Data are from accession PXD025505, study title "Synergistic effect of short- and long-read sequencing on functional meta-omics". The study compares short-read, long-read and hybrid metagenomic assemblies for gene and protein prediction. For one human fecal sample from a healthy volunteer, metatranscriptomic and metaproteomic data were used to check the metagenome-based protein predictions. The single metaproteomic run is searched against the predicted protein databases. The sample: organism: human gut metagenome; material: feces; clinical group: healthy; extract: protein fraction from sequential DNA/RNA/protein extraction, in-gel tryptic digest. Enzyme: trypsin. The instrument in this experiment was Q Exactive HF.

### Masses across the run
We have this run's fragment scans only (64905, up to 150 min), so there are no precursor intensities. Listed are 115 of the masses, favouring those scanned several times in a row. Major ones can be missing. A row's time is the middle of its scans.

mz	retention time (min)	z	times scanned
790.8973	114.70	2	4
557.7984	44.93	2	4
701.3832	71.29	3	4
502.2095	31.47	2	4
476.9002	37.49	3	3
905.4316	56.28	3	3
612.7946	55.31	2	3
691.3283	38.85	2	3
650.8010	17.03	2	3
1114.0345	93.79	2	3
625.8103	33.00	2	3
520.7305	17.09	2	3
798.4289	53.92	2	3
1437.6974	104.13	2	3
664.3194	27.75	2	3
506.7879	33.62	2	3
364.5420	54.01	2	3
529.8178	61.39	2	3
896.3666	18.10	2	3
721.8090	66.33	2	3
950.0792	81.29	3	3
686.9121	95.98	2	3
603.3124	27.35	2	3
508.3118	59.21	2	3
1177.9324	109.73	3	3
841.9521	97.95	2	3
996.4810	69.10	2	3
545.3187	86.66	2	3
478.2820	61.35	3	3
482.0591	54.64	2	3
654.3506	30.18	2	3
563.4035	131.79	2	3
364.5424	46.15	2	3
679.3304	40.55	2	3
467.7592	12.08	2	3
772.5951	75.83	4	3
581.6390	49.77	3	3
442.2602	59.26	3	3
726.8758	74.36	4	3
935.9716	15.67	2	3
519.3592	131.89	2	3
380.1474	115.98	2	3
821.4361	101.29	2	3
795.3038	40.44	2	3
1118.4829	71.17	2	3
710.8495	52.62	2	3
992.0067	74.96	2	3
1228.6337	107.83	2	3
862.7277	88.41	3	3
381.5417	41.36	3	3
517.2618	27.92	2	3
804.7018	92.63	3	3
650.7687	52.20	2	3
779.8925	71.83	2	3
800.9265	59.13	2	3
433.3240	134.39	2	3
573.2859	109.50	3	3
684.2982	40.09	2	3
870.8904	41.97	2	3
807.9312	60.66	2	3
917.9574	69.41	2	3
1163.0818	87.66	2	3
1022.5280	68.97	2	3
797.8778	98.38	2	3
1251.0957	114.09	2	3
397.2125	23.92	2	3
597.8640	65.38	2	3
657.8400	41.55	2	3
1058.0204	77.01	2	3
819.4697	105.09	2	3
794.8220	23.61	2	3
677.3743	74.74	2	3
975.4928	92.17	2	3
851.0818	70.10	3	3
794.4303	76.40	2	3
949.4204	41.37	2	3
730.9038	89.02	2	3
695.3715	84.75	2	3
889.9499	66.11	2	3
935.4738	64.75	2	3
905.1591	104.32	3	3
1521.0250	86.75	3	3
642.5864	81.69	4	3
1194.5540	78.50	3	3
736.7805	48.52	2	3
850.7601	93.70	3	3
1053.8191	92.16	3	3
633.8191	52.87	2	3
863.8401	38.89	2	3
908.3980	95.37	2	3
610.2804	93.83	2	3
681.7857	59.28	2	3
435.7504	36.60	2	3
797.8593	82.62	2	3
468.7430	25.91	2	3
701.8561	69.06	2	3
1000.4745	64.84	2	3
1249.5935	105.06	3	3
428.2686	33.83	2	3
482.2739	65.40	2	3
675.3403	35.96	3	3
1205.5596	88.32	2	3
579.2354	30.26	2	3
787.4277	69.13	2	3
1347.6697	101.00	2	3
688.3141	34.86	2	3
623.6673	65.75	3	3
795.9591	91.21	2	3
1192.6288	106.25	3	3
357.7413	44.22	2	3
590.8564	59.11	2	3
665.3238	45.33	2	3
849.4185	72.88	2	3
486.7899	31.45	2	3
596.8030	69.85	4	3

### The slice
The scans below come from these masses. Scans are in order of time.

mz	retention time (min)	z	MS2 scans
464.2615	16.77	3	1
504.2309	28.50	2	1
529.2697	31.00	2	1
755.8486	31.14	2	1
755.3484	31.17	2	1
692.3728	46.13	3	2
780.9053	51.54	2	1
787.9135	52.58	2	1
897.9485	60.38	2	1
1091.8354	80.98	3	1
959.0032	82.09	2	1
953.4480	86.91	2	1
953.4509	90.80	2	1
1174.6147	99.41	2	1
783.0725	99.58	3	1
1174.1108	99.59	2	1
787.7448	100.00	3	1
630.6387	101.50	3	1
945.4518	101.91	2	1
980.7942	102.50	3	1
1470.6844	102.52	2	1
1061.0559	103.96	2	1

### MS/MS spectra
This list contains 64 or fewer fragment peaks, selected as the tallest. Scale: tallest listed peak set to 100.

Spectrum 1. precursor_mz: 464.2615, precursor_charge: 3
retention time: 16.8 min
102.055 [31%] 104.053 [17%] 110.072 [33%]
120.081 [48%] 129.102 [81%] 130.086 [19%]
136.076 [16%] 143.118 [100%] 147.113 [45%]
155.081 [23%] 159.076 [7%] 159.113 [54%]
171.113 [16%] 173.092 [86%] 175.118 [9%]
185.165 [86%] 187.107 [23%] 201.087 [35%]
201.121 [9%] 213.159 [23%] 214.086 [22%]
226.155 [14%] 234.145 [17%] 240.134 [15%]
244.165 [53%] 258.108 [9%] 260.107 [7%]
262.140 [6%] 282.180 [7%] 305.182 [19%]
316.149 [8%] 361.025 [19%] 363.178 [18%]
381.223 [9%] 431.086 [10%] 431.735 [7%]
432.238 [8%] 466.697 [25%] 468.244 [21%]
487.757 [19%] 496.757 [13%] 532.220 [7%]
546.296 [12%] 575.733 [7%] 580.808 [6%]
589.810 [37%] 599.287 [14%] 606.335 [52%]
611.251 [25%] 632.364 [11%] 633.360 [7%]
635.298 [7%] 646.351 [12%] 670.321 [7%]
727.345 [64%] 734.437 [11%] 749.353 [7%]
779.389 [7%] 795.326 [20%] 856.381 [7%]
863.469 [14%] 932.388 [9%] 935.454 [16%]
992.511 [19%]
Potential peptides: {"VLSVEEKPQHPK": 0.99}
Labelled peaks:
mz,ion
147.113,y1+
244.165,y2+
381.223,y3+
606.335,y5+
734.437,y6+
863.469,y7+
432.238,y7++
992.511,y8+
496.757,y8++
546.296,y9++
589.810,y10++
646.351,y11++
213.159,b2+
129.102,y1-H2O+
130.086,y1-NH3+
226.155,y2-H2O+
487.757,y8-H2O++
580.808,y10-H2O++
282.180,b3-H2O+
185.165,a2+
316.149,int SVE
363.178,int PQH
102.055,imm(E)
110.072,imm(H)

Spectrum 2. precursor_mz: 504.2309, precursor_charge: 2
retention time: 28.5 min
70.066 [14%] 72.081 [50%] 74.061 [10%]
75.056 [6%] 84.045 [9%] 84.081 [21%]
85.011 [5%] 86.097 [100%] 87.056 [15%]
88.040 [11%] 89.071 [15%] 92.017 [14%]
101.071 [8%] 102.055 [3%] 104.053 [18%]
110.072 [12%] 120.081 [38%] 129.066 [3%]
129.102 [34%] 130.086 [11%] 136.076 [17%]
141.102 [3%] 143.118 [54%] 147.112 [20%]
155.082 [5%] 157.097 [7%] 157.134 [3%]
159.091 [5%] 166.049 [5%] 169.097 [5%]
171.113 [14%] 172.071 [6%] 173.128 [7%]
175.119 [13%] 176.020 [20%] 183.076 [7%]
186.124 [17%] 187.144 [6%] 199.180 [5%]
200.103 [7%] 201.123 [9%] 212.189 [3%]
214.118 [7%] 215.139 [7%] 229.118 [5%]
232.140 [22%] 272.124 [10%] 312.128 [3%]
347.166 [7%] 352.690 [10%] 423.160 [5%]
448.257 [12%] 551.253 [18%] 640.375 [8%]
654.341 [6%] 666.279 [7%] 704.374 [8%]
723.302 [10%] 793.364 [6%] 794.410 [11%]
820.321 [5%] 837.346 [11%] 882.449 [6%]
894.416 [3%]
Potential peptides: {"GINGN(+0.98)GFDGR": 0.99}
Labelled peaks:
mz,ion
175.119,y1+
232.140,y2+
347.166,y3+
551.253,y5+
666.279,y6+
723.302,y7+
837.346,y8+
171.113,b2+
820.321,y8-NH3+
143.118,a2+
86.097,imm(L/I)
87.056,imm(N)
88.040,imm(D)
120.081,imm(F)

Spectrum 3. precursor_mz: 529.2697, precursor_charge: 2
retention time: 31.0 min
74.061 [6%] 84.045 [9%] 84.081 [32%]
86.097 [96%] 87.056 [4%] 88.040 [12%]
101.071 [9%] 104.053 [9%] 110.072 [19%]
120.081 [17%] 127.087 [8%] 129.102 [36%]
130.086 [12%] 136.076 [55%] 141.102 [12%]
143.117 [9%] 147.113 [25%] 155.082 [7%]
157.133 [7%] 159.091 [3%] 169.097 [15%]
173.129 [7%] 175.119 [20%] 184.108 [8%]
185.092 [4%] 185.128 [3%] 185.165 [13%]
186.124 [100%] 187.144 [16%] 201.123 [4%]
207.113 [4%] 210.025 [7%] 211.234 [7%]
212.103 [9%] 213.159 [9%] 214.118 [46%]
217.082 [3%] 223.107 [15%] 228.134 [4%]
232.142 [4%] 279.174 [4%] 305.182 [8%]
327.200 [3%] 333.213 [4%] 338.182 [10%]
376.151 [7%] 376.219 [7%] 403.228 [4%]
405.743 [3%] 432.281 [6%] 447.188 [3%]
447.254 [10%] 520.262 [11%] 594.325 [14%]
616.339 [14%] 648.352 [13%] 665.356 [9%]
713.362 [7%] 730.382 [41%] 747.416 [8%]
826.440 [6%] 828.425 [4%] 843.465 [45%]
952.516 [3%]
Potential peptides: {"QTYAFAAGTK": 0.99}
Labelled peaks:
mz,ion
147.113,y1+
305.182,y3+
376.219,y4+
447.254,y5+
594.325,y6+
665.356,y7+
828.425,y8+
129.102,y1-H2O+
130.086,y1-NH3+
212.103,b2-H2O+
376.151,b3-NH3+
447.188,b4-NH3+
101.071,a1+
520.262,precursor-H2O++
74.061,imm(T)
84.045,imm(Q-NH3)
84.081,imm(K-NH3)
120.081,imm(F)
136.076,imm(Y)

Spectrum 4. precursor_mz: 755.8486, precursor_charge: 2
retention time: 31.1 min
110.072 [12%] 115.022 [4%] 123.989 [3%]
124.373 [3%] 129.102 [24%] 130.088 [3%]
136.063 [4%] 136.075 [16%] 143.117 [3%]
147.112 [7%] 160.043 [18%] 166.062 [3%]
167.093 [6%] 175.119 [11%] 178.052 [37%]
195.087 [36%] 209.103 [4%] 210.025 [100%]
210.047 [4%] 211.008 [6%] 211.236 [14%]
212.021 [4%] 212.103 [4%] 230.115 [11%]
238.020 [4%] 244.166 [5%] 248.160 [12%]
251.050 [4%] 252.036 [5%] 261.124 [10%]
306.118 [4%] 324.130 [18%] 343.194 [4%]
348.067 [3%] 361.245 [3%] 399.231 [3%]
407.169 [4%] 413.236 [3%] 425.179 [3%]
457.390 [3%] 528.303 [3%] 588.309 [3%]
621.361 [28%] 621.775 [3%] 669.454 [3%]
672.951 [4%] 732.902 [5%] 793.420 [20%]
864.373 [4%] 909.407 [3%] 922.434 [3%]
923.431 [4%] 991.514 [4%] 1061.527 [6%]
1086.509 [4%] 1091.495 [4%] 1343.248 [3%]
Potential peptides: {"GHETYGEDPYLTK at M+1": 0.98}
Labelled peaks:
mz,ion
147.112,y1+
248.160,y2+
361.245,y3+
621.361,y5+
195.087,b2+
324.130,b3+
425.179,b4+
129.102,y1-H2O+
130.088,y1-NH3+
306.118,b3-H2O+
407.169,b4-H2O+
167.093,a2+
110.072,imm(H)
136.075,imm(Y)

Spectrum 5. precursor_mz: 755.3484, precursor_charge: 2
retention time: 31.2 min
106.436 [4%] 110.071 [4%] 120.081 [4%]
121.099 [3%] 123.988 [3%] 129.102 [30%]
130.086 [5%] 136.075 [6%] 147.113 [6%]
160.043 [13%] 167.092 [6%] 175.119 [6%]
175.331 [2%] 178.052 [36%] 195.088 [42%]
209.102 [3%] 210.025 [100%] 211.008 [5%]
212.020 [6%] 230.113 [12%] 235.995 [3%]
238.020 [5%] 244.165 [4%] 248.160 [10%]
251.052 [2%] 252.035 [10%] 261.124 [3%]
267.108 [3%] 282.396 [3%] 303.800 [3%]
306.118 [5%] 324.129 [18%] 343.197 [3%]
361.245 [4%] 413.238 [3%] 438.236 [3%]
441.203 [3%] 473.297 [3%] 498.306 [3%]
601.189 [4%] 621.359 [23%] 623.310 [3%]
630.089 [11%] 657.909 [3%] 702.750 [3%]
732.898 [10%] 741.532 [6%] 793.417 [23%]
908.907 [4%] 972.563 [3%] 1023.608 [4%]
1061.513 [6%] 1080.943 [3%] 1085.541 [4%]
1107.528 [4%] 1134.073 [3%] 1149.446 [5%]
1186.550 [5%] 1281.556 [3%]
Potential peptides: {"GHETYGEDPYLTK": 0.98}
Labelled peaks:
mz,ion
147.113,y1+
248.160,y2+
361.245,y3+
621.359,y5+
1186.550,y10+
195.088,b2+
324.129,b3+
1149.446,b10+
129.102,y1-H2O+
130.086,y1-NH3+
306.118,b3-H2O+
167.092,a2+
110.071,imm(H)
136.075,imm(Y)

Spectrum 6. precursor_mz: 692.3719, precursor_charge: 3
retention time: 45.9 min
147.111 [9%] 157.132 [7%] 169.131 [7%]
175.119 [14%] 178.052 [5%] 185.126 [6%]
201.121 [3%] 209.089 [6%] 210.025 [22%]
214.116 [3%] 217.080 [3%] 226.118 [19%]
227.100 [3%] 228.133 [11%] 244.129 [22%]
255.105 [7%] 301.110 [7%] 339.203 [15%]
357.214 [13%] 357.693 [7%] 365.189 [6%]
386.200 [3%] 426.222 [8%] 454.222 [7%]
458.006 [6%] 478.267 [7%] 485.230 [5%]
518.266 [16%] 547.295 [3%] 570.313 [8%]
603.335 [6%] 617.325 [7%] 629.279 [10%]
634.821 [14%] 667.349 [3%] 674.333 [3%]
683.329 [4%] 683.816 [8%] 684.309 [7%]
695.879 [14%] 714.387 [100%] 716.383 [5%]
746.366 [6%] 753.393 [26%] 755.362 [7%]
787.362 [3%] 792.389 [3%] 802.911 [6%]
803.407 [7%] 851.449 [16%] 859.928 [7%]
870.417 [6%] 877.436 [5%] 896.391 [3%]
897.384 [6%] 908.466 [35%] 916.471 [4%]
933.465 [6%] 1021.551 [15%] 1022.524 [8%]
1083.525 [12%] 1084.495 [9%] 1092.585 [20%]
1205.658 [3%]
Potential peptides: {"DKLNVN(+0.98)GGAIALGHPVGASGAR": 0.90}
Labelled peaks:
mz,ion
175.119,y1+
518.266,y6+
617.325,y7+
714.387,y8+
357.693,y8++
851.449,y9+
426.222,y9++
908.466,y10+
1021.551,y11+
1092.585,y12+
1205.658,y13+
603.335,y13++
695.879,y16++
753.393,y17++
244.129,b2+
357.214,b3+
570.313,b5+
870.417,b9+
226.118,b2-H2O+
227.100,b2-NH3+
339.203,b3-H2O+
454.222,b4-NH3+
667.349,b6-H2O+
157.132,int AI-CO
185.126,int AI
214.116,int NV
228.133,int LN
301.110,int N(+0.98)GGA

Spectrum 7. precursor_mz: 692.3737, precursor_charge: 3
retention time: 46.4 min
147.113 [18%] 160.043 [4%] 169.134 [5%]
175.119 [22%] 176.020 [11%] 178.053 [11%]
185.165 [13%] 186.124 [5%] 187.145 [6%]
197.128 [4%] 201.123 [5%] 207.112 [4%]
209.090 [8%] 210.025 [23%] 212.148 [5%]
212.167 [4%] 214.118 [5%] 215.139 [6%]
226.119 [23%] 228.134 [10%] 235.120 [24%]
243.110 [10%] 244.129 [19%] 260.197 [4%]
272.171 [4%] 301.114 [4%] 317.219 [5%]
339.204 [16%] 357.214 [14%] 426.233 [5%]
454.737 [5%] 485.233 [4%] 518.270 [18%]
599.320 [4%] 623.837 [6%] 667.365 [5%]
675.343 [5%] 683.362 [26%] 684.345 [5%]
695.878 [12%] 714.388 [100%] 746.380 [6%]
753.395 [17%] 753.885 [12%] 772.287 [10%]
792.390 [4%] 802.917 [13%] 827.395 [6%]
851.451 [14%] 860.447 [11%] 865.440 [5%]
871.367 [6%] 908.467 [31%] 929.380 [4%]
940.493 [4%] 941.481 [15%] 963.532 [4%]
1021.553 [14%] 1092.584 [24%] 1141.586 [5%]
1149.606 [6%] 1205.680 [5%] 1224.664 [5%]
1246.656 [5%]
The same precursor as scan 6. Recurring here: that scan's y9+, y9++, y10+, y11+, y12+, y13+, y16++ and y17++.
Potential peptides: {"DKLNVN(+0.98)GGAIALGHPVGASGAR": 0.98}
Labelled peaks:
mz,ion
175.119,y1+
518.270,y6+
714.388,y8+
851.451,y9+
426.233,y9++
908.467,y10+
454.737,y10++
1021.553,y11+
1092.584,y12+
1205.680,y13+
667.365,y15++
695.878,y16++
753.395,y17++
802.917,y18++
244.129,b2+
357.214,b3+
1224.664,b13+
599.320,y7-H2O+
226.119,b2-H2O+
339.204,b3-H2O+
1149.606,b12-H2O+
169.134,int PV-CO
186.124,int NV-CO
197.128,int PV
214.118,int NV
228.134,int LN
235.120,int HP
301.114,int N(+0.98)GGA

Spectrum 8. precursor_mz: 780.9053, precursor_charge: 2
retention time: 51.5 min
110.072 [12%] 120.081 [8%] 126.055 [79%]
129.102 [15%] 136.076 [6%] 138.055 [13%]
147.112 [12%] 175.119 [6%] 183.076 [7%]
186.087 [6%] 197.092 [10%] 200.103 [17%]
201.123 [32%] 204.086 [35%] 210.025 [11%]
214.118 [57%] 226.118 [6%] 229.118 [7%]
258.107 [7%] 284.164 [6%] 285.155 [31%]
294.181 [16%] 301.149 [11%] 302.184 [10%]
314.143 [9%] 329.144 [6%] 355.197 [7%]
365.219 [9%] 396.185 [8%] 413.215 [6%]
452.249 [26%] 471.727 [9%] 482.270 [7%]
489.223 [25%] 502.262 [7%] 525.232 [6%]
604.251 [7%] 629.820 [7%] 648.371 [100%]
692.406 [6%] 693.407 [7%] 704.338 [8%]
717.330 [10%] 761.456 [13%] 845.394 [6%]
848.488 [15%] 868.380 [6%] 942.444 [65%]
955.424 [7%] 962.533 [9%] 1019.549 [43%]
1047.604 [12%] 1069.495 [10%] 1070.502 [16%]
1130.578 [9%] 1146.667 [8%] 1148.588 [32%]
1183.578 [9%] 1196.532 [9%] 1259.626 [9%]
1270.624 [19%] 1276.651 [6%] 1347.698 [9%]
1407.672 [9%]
Potential peptides: {"VNAQEGNSLPVSAFK": 0.99}
Labelled peaks:
mz,ion
147.112,y1+
294.181,y2+
365.219,y3+
452.249,y4+
648.371,y6+
761.456,y7+
848.488,y8+
962.533,y9+
1019.549,y10+
1148.588,y11+
1276.651,y12+
1347.698,y13+
214.118,b2+
285.155,b3+
413.215,b4+
129.102,y1-H2O+
1130.578,y11-H2O+
1259.626,y12-NH3+
629.820,y12-H2O++
197.092,b2-NH3+
396.185,b4-NH3+
525.232,b5-NH3+
186.087,int NA
200.103,int AQ
201.123,int SL
258.107,int QE
314.143,int NAQ
329.144,int AQE
355.197,int PVSA
502.262,int PVSAF
120.081,imm(F)

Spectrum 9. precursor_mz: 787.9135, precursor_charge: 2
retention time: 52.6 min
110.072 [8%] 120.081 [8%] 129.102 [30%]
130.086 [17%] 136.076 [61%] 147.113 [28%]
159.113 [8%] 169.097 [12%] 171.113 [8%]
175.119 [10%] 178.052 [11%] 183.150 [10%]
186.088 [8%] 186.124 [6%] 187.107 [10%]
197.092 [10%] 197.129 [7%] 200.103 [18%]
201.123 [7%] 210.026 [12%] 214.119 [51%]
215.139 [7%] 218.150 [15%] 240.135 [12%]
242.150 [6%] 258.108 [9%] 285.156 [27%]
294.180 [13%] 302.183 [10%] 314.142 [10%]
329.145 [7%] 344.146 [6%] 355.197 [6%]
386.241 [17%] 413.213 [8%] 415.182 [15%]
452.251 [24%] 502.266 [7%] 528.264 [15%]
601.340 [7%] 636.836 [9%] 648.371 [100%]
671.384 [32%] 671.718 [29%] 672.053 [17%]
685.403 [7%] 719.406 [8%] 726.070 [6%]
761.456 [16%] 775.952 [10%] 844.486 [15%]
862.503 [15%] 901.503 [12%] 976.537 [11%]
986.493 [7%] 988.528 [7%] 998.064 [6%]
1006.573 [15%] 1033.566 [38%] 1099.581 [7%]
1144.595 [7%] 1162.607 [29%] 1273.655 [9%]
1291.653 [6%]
Potential peptides: no peptide assigned

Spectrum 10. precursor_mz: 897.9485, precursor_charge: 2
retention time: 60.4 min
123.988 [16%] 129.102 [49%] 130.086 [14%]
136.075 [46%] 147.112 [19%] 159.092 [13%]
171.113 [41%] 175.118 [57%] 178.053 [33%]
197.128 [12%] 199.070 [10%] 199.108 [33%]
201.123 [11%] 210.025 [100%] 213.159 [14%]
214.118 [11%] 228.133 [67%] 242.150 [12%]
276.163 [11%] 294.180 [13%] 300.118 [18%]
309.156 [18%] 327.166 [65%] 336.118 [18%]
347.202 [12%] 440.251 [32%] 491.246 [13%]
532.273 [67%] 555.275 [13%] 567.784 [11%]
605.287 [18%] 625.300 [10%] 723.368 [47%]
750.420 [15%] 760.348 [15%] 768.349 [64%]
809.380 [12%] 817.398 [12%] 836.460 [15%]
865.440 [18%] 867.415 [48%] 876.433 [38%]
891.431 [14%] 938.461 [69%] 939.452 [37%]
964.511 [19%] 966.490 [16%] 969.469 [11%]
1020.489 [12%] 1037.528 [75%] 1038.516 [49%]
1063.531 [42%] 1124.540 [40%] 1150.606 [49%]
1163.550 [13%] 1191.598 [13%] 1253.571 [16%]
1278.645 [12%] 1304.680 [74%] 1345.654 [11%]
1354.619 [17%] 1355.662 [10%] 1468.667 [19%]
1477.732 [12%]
Potential peptides: {"INVNTEC(+57.02)QLSFAAATR": 0.99}
Labelled peaks:
mz,ion
175.118,y1+
276.163,y2+
347.202,y3+
723.368,y7+
836.460,y8+
964.511,y9+
1124.540,y10+
1253.571,y11+
1354.619,y12+
1468.667,y13+
228.133,b2+

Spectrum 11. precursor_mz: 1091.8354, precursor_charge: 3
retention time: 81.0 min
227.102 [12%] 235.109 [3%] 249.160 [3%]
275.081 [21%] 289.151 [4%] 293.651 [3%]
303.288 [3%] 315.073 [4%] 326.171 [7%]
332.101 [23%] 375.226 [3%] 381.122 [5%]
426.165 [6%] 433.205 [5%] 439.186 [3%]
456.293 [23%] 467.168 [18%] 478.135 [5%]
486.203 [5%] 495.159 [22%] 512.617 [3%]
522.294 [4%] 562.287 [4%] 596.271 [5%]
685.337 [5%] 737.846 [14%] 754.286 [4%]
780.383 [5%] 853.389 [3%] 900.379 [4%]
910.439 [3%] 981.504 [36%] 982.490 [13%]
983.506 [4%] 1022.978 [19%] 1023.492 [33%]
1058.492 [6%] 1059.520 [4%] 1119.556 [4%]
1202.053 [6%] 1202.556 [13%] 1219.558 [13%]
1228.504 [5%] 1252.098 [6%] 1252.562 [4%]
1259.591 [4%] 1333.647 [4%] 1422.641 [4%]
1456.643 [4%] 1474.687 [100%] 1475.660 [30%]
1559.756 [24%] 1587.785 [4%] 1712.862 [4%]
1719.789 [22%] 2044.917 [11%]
Potential peptides: {"NC(+57.02)GYIYVGTEAPEVC(+57.02)PAC(+57.02)LHPQAYFEVK at M+1": 0.90}
Labelled peaks:
mz,ion
375.226,y3+
522.294,y4+
981.504,y8+
1559.756,y13+
780.383,y13++
1719.789,y14+
2044.917,y17+
1022.978,y17++
1058.492,y18++
1202.053,y21++
275.081,b2+
332.101,b3+
495.159,b4+
1228.504,b11+
315.073,b3-NH3+
478.135,b4-NH3+
754.286,b6-NH3+
467.168,a4+
326.171,int PEV
381.122,int C(+57.02)GY
486.203,int PEVC(+57.02)
1202.556,y21++ iso1

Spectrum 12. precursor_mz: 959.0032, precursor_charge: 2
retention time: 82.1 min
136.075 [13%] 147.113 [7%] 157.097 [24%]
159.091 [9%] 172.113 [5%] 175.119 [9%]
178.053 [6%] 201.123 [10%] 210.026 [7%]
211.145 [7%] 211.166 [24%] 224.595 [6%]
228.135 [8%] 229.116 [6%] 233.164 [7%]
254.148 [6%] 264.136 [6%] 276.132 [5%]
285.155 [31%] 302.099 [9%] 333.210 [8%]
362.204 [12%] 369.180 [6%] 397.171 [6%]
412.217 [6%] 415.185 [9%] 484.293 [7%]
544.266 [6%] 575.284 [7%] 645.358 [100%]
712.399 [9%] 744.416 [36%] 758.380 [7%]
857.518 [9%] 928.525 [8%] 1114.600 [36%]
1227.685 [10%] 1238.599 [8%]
Potential peptides: {"LDGEFQLDAAIVPSVGASK": 0.99}
Labelled peaks:
mz,ion
147.113,y1+
362.204,y4+
645.358,y7+
744.416,y8+
857.518,y9+
1114.600,y12+
1227.685,y13+
229.116,b2+
415.185,b4+
397.171,b4-H2O+
201.123,a2+
157.097,int VG
228.135,int VGA
302.099,int DGE
412.217,int PSVGA

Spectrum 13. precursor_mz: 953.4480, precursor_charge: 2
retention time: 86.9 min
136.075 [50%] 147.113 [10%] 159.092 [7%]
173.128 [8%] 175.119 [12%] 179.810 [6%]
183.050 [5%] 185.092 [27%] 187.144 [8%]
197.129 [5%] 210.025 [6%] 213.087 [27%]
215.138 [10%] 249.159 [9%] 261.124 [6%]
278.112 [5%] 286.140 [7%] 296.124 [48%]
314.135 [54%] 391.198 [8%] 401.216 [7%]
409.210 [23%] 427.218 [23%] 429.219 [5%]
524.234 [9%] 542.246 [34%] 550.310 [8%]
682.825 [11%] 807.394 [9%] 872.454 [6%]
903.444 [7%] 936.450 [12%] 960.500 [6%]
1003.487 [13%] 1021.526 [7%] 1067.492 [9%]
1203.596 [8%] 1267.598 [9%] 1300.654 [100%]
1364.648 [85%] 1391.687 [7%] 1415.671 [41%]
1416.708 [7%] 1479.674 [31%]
Potential peptides: {"DPTLDPSLMEM(+15.99)TEAALR": 0.95}
Labelled peaks:
mz,ion
175.119,y1+
807.394,y7+
936.450,y8+
1067.492,y9+
1267.598,y11+
1364.648,y12+
682.825,y12++
1479.674,y13+
213.087,b2+
314.135,b3+
427.218,b4+
542.246,b5+
1003.487,y9-CH4SO+
1203.596,y11-CH4SO+
1300.654,y12-CH4SO+
296.124,b3-H2O+
409.210,b4-H2O+
524.234,b5-H2O+
185.092,a2+
286.140,a3+
187.144,int TL-CO
197.129,int TL-H2O
215.138,int TL
429.219,int PSLM

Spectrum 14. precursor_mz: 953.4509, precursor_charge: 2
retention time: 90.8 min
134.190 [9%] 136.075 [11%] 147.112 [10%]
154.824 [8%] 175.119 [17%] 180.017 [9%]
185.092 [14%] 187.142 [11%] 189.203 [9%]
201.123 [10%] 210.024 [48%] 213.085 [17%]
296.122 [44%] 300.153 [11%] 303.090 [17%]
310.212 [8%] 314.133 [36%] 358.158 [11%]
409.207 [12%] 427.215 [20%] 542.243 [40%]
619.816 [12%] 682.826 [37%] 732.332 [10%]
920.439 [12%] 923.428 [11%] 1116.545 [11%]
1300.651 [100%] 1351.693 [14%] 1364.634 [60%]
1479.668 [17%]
Same precursor as scan 13, but 4 min later. A modification may sit on another residue here, which would move the fragments between the two sites. Shared peaks include that scan's b2+, b3+, b4+, b5+, y1+, y12+, y12++ and y13+.
Potential peptides: {"DPTLDPSLM(+15.99)EMTEAALR": 0.85, "DPTLDPSLMEM(+15.99)TEAALR": 0.05}
The fragments leave the site open.
Labelled peaks, taking the likeliest candidate:
mz,ion
175.119,y1+
920.439,y8+
1364.634,y12+
682.826,y12++
1479.668,y13+
213.085,b2+
314.133,b3+
427.215,b4+
542.243,b5+
1300.651,y12-CH4SO+
296.122,b3-H2O+
409.207,b4-H2O+
185.092,a2+
201.123,int SL

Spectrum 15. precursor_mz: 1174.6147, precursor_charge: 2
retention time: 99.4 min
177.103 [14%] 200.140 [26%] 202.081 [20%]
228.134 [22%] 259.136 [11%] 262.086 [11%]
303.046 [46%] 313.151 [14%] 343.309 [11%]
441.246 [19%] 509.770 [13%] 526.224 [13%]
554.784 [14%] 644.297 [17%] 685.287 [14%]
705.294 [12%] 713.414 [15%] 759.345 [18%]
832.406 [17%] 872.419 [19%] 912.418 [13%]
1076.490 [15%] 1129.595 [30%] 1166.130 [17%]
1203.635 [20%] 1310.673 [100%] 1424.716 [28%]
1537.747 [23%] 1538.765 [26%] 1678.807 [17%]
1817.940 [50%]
Potential peptides: {"YLTGFEVLNPELVIC(+57.02)HLDSK at M+1": 0.60}
Labelled peaks:
mz,ion
759.345,y6+
872.419,y7+
1310.673,y11+
1424.716,y12+

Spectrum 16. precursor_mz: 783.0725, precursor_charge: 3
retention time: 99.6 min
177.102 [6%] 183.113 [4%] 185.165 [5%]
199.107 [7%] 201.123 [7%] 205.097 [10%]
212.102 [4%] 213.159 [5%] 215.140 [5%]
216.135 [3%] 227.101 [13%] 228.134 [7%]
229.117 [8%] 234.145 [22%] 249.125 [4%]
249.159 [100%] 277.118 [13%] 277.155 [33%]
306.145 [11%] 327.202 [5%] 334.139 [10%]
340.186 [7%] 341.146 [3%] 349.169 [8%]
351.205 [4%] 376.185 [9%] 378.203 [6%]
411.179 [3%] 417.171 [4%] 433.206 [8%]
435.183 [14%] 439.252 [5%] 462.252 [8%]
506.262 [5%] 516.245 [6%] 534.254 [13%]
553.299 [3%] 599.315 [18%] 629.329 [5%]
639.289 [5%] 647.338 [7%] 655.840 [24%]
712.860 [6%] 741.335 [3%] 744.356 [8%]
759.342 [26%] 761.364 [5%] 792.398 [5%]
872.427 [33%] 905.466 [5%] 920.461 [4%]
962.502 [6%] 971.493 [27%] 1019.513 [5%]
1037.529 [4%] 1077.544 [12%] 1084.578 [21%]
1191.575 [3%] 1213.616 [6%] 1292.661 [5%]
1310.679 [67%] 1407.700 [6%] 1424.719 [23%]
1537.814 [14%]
Potential peptides: {"YLTGFEVLNPELVIC(+57.02)HLDSK": 0.99}
Labelled peaks:
mz,ion
234.145,y2+
349.169,y3+
462.252,y4+
599.315,y5+
759.342,y6+
872.427,y7+
971.493,y8+
1084.578,y9+
1213.616,y10+
1310.679,y11+
655.840,y11++
1424.719,y12+
712.860,y12++
1537.814,y13+
277.155,b2+
378.203,b3+
1037.529,b9+
216.135,y2-H2O+
741.335,y6-H2O+
1292.661,y11-H2O+
1407.700,y12-NH3+
792.398,b7-H2O+
905.466,b8-H2O+
1019.513,b9-H2O+
249.159,a2+
177.102,int GF-CO
185.165,int VL-CO
199.107,int PE-CO
201.123,int EV-CO
205.097,int GF
212.102,int NP
213.159,int VL
215.140,int LT
227.101,int PE
228.134,int LN
229.117,int EV
277.118,int FE
306.145,int TGF
327.202,int VLN
334.139,int GFE
340.186,int PEL
341.146,int NPE
376.185,int FEV
411.179,int IC(+57.02)H
433.206,int GFEV
435.183,int TGFE
439.252,int PELV

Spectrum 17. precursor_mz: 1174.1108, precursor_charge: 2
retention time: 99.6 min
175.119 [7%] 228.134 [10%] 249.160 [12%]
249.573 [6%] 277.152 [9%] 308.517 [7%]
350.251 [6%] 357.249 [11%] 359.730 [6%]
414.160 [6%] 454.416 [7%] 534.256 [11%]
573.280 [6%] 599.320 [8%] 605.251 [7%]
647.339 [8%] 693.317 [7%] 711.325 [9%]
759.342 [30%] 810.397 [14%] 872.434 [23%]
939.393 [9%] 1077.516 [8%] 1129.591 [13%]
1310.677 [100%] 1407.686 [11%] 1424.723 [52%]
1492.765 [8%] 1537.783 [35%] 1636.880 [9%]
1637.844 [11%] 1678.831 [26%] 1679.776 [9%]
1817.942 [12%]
The same neutral mass as scan 16, in a different charge state and at about the same time. Recurring here: that scan's b2+, y5+, y6+, y7+, y11+, y12+ and y13+.
Potential peptides: {"YLTGFEVLNPELVIC(+57.02)HLDSK": 0.90}
Labelled peaks:
mz,ion
599.320,y5+
759.342,y6+
872.434,y7+
1310.677,y11+
1424.723,y12+
1537.783,y13+
1636.880,y14+
277.152,b2+
711.325,b6+
810.397,b7+
647.339,y11-NH3++
1407.686,y12-NH3+
693.317,b6-H2O+
249.160,a2+
228.134,int LN

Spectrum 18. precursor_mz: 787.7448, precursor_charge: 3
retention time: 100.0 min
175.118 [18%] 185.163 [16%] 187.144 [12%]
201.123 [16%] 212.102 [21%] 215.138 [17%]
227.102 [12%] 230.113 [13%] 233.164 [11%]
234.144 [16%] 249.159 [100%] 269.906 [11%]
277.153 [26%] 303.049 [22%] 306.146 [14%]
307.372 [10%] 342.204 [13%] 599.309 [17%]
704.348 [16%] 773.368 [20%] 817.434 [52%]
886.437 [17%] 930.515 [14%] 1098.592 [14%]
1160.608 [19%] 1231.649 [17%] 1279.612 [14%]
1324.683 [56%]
Potential peptides: {"YLTGFEVLNPELVIC(+71.04)HLDSK": 0.40}
Labelled peaks:
mz,ion
234.144,y2+
599.309,y5+
886.437,y7+
1098.592,y9+
1324.683,y11+
277.153,b2+
817.434,y14-NH3++
249.159,a2+
187.144,int LT-CO
212.102,int NP
215.138,int LT
227.102,int PE

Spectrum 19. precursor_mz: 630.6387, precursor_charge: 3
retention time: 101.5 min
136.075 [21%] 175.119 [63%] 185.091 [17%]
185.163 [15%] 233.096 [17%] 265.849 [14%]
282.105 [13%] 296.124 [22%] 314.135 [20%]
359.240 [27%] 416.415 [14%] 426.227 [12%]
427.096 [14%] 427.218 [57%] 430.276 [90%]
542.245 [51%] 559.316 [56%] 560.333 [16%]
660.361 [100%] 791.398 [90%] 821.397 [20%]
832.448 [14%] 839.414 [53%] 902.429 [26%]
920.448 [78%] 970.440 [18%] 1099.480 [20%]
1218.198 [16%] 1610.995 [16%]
Compared with scan 13, this peptide measures about 15.99 Da lighter. The peaks in common include scan 13's b3+, b4+, b5+ and y1+. Moved by the same mass: scan 13's y7+ to 791.398, y8+ to 920.448.
Potential peptides: {"DPTLDPSLMEMTEAALR": 0.99}
Labelled peaks:
mz,ion
175.119,y1+
359.240,y3+
430.276,y4+
559.316,y5+
660.361,y6+
791.398,y7+
920.448,y8+
314.135,b3+
427.218,b4+
542.245,b5+
839.414,b8+
970.440,b9+
1099.480,b10+
902.429,y8-H2O+
296.124,b3-H2O+
821.397,b8-H2O+
185.091,a2+
233.096,int MT

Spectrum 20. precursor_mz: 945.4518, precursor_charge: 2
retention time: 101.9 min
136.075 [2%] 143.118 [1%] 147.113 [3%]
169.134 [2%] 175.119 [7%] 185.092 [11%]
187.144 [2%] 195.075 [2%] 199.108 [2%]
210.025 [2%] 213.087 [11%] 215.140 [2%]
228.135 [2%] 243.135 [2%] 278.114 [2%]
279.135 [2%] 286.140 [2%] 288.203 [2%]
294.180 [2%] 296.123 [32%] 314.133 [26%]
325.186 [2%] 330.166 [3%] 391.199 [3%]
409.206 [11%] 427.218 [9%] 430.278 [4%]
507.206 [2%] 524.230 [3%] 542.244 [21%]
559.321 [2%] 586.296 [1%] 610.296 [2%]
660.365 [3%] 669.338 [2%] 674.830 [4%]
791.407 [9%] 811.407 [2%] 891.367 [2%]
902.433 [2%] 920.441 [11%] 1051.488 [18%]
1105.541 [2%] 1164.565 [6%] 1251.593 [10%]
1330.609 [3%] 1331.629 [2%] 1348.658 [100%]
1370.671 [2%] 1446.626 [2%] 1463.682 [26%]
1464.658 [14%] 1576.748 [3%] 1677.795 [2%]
Same neutral mass as scan 19, in a different charge state and at about the same time. Recurring here: scan 19's b4+, b5+, y1+, y4+, y5+, y6+, y7+ and y8+.
Potential peptides: {"DPTLDPSLMEMTEAALR": 0.99}
Labelled peaks:
mz,ion
175.119,y1+
288.203,y2+
430.278,y4+
559.321,y5+
660.365,y6+
791.407,y7+
920.441,y8+
1051.488,y9+
1164.565,y10+
1251.593,y11+
1348.658,y12+
674.830,y12++
1463.682,y13+
1576.748,y14+
1677.795,y15+
213.087,b2+
314.133,b3+
427.218,b4+
542.244,b5+
902.433,y8-H2O+
1331.629,y12-NH3+
195.075,b2-H2O+
296.123,b3-H2O+
409.206,b4-H2O+
524.230,b5-H2O+
185.092,a2+
286.140,a3+
187.144,int TL-CO
199.108,int PT
215.140,int TL
330.166,int TLD

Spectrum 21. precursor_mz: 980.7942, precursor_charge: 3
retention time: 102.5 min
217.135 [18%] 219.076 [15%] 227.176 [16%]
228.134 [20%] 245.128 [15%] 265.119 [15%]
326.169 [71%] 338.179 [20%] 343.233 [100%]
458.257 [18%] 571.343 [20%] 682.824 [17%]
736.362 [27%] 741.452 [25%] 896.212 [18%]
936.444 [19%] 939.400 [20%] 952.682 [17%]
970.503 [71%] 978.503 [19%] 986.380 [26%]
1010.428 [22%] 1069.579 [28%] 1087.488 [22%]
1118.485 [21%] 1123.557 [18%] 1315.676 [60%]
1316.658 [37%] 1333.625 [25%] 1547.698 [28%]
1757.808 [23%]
Potential peptides: {"ESAPGTGFNAATEEYVDMVDNGILDPVK at M+1": 0.85}
Labelled peaks:
mz,ion
343.233,y3+
458.257,y4+
571.343,y5+
741.452,y7+
970.503,y9+
1069.579,y10+
1315.676,y12+
1087.488,b12-NH3+
326.169,int LDP

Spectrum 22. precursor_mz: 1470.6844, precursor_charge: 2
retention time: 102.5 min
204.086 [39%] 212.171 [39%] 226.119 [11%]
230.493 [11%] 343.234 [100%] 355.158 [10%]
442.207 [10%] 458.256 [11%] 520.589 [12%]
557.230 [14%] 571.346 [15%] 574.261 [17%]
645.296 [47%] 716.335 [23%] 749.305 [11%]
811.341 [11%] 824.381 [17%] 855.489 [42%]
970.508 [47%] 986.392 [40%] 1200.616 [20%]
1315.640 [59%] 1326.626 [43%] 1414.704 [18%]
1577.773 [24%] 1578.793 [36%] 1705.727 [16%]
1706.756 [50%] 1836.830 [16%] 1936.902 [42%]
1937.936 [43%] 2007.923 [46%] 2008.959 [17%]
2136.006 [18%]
Potential peptides: {"ESAPGTGFNAATEEYVDMVDNGILDPVK at M+1": 0.85}
Labelled peaks:
mz,ion
343.234,y3+
458.256,y4+
571.346,y5+
855.489,y8+
970.508,y9+
1200.616,y11+
1315.640,y12+
1414.704,y13+
1577.773,y14+
1936.902,y17+
2007.923,y18+
1326.626,y25++
986.392,b11-NH3+

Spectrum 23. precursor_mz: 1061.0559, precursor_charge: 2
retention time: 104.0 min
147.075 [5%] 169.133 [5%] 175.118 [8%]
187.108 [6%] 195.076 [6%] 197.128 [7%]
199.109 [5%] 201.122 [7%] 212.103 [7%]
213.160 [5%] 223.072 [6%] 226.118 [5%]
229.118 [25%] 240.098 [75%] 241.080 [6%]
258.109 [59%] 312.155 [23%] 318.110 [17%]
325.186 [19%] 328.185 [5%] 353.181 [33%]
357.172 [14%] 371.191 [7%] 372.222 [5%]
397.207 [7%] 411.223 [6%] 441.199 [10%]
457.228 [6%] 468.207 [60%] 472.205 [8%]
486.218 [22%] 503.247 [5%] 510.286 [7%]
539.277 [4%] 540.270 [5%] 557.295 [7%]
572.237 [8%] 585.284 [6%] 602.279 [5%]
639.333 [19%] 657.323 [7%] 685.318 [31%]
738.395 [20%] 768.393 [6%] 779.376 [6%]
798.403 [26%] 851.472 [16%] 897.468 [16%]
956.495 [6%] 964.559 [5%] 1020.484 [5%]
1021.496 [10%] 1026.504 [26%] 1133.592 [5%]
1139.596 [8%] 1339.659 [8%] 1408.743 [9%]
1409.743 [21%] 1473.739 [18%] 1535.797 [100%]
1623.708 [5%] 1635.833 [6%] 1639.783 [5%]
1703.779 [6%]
Potential peptides: {"EQIDVPVDEMLIVELYSK at M+1": 0.99}
Labelled peaks:
mz,ion
397.207,y3+
510.286,y4+
639.333,y5+
738.395,y6+
851.472,y7+
964.559,y8+
1339.659,y11+
1535.797,y13+
768.393,y13++
258.109,b2+
371.191,b3+
486.218,b4+
585.284,b5+
240.098,b2-H2O+
241.080,b2-NH3+
353.181,b3-H2O+
468.207,b4-H2O+
169.133,int VP-CO
197.128,int VP
201.122,int ID-CO
213.160,int IV
229.118,int ID
312.155,int DVP
328.185,int IDV
357.172,int QID
411.223,int DVPV
572.237,int PVDEM
685.318,int PVDEML

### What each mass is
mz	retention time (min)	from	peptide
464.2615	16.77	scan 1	VLSVEEKPQHPK
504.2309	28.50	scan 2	GINGN(+0.98)GFDGR
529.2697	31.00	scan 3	QTYAFAAGTK
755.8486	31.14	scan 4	GHETYGEDPYLTK at M+1
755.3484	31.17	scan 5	GHETYGEDPYLTK
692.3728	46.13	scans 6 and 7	DKLNVN(+0.98)GGAIALGHPVGASGAR
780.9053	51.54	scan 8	VNAQEGNSLPVSAFK
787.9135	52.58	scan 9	unassigned
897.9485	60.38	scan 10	INVNTEC(+57.02)QLSFAAATR
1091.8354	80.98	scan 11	NC(+57.02)GYIYVGTEAPEVC(+57.02)PAC(+57.02)LHPQAYFEVK at M+1
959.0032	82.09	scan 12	LDGEFQLDAAIVPSVGASK
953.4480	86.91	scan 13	DPTLDPSLMEM(+15.99)TEAALR
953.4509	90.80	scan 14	DPTLDPSLM(+15.99)EMTEAALR (site uncertain)
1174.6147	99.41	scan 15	YLTGFEVLNPELVIC(+57.02)HLDSK at M+1 (uncertain)
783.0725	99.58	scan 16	YLTGFEVLNPELVIC(+57.02)HLDSK
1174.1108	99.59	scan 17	YLTGFEVLNPELVIC(+57.02)HLDSK
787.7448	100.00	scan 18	YLTGFEVLNPELVIC(+71.04)HLDSK (only a guess)
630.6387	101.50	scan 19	DPTLDPSLMEMTEAALR
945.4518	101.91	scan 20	DPTLDPSLMEMTEAALR
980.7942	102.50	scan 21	ESAPGTGFNAATEEYVDMVDNGILDPVK at M+1
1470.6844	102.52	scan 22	ESAPGTGFNAATEEYVDMVDNGILDPVK at M+1
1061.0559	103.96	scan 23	EQIDVPVDEMLIVELYSK at M+1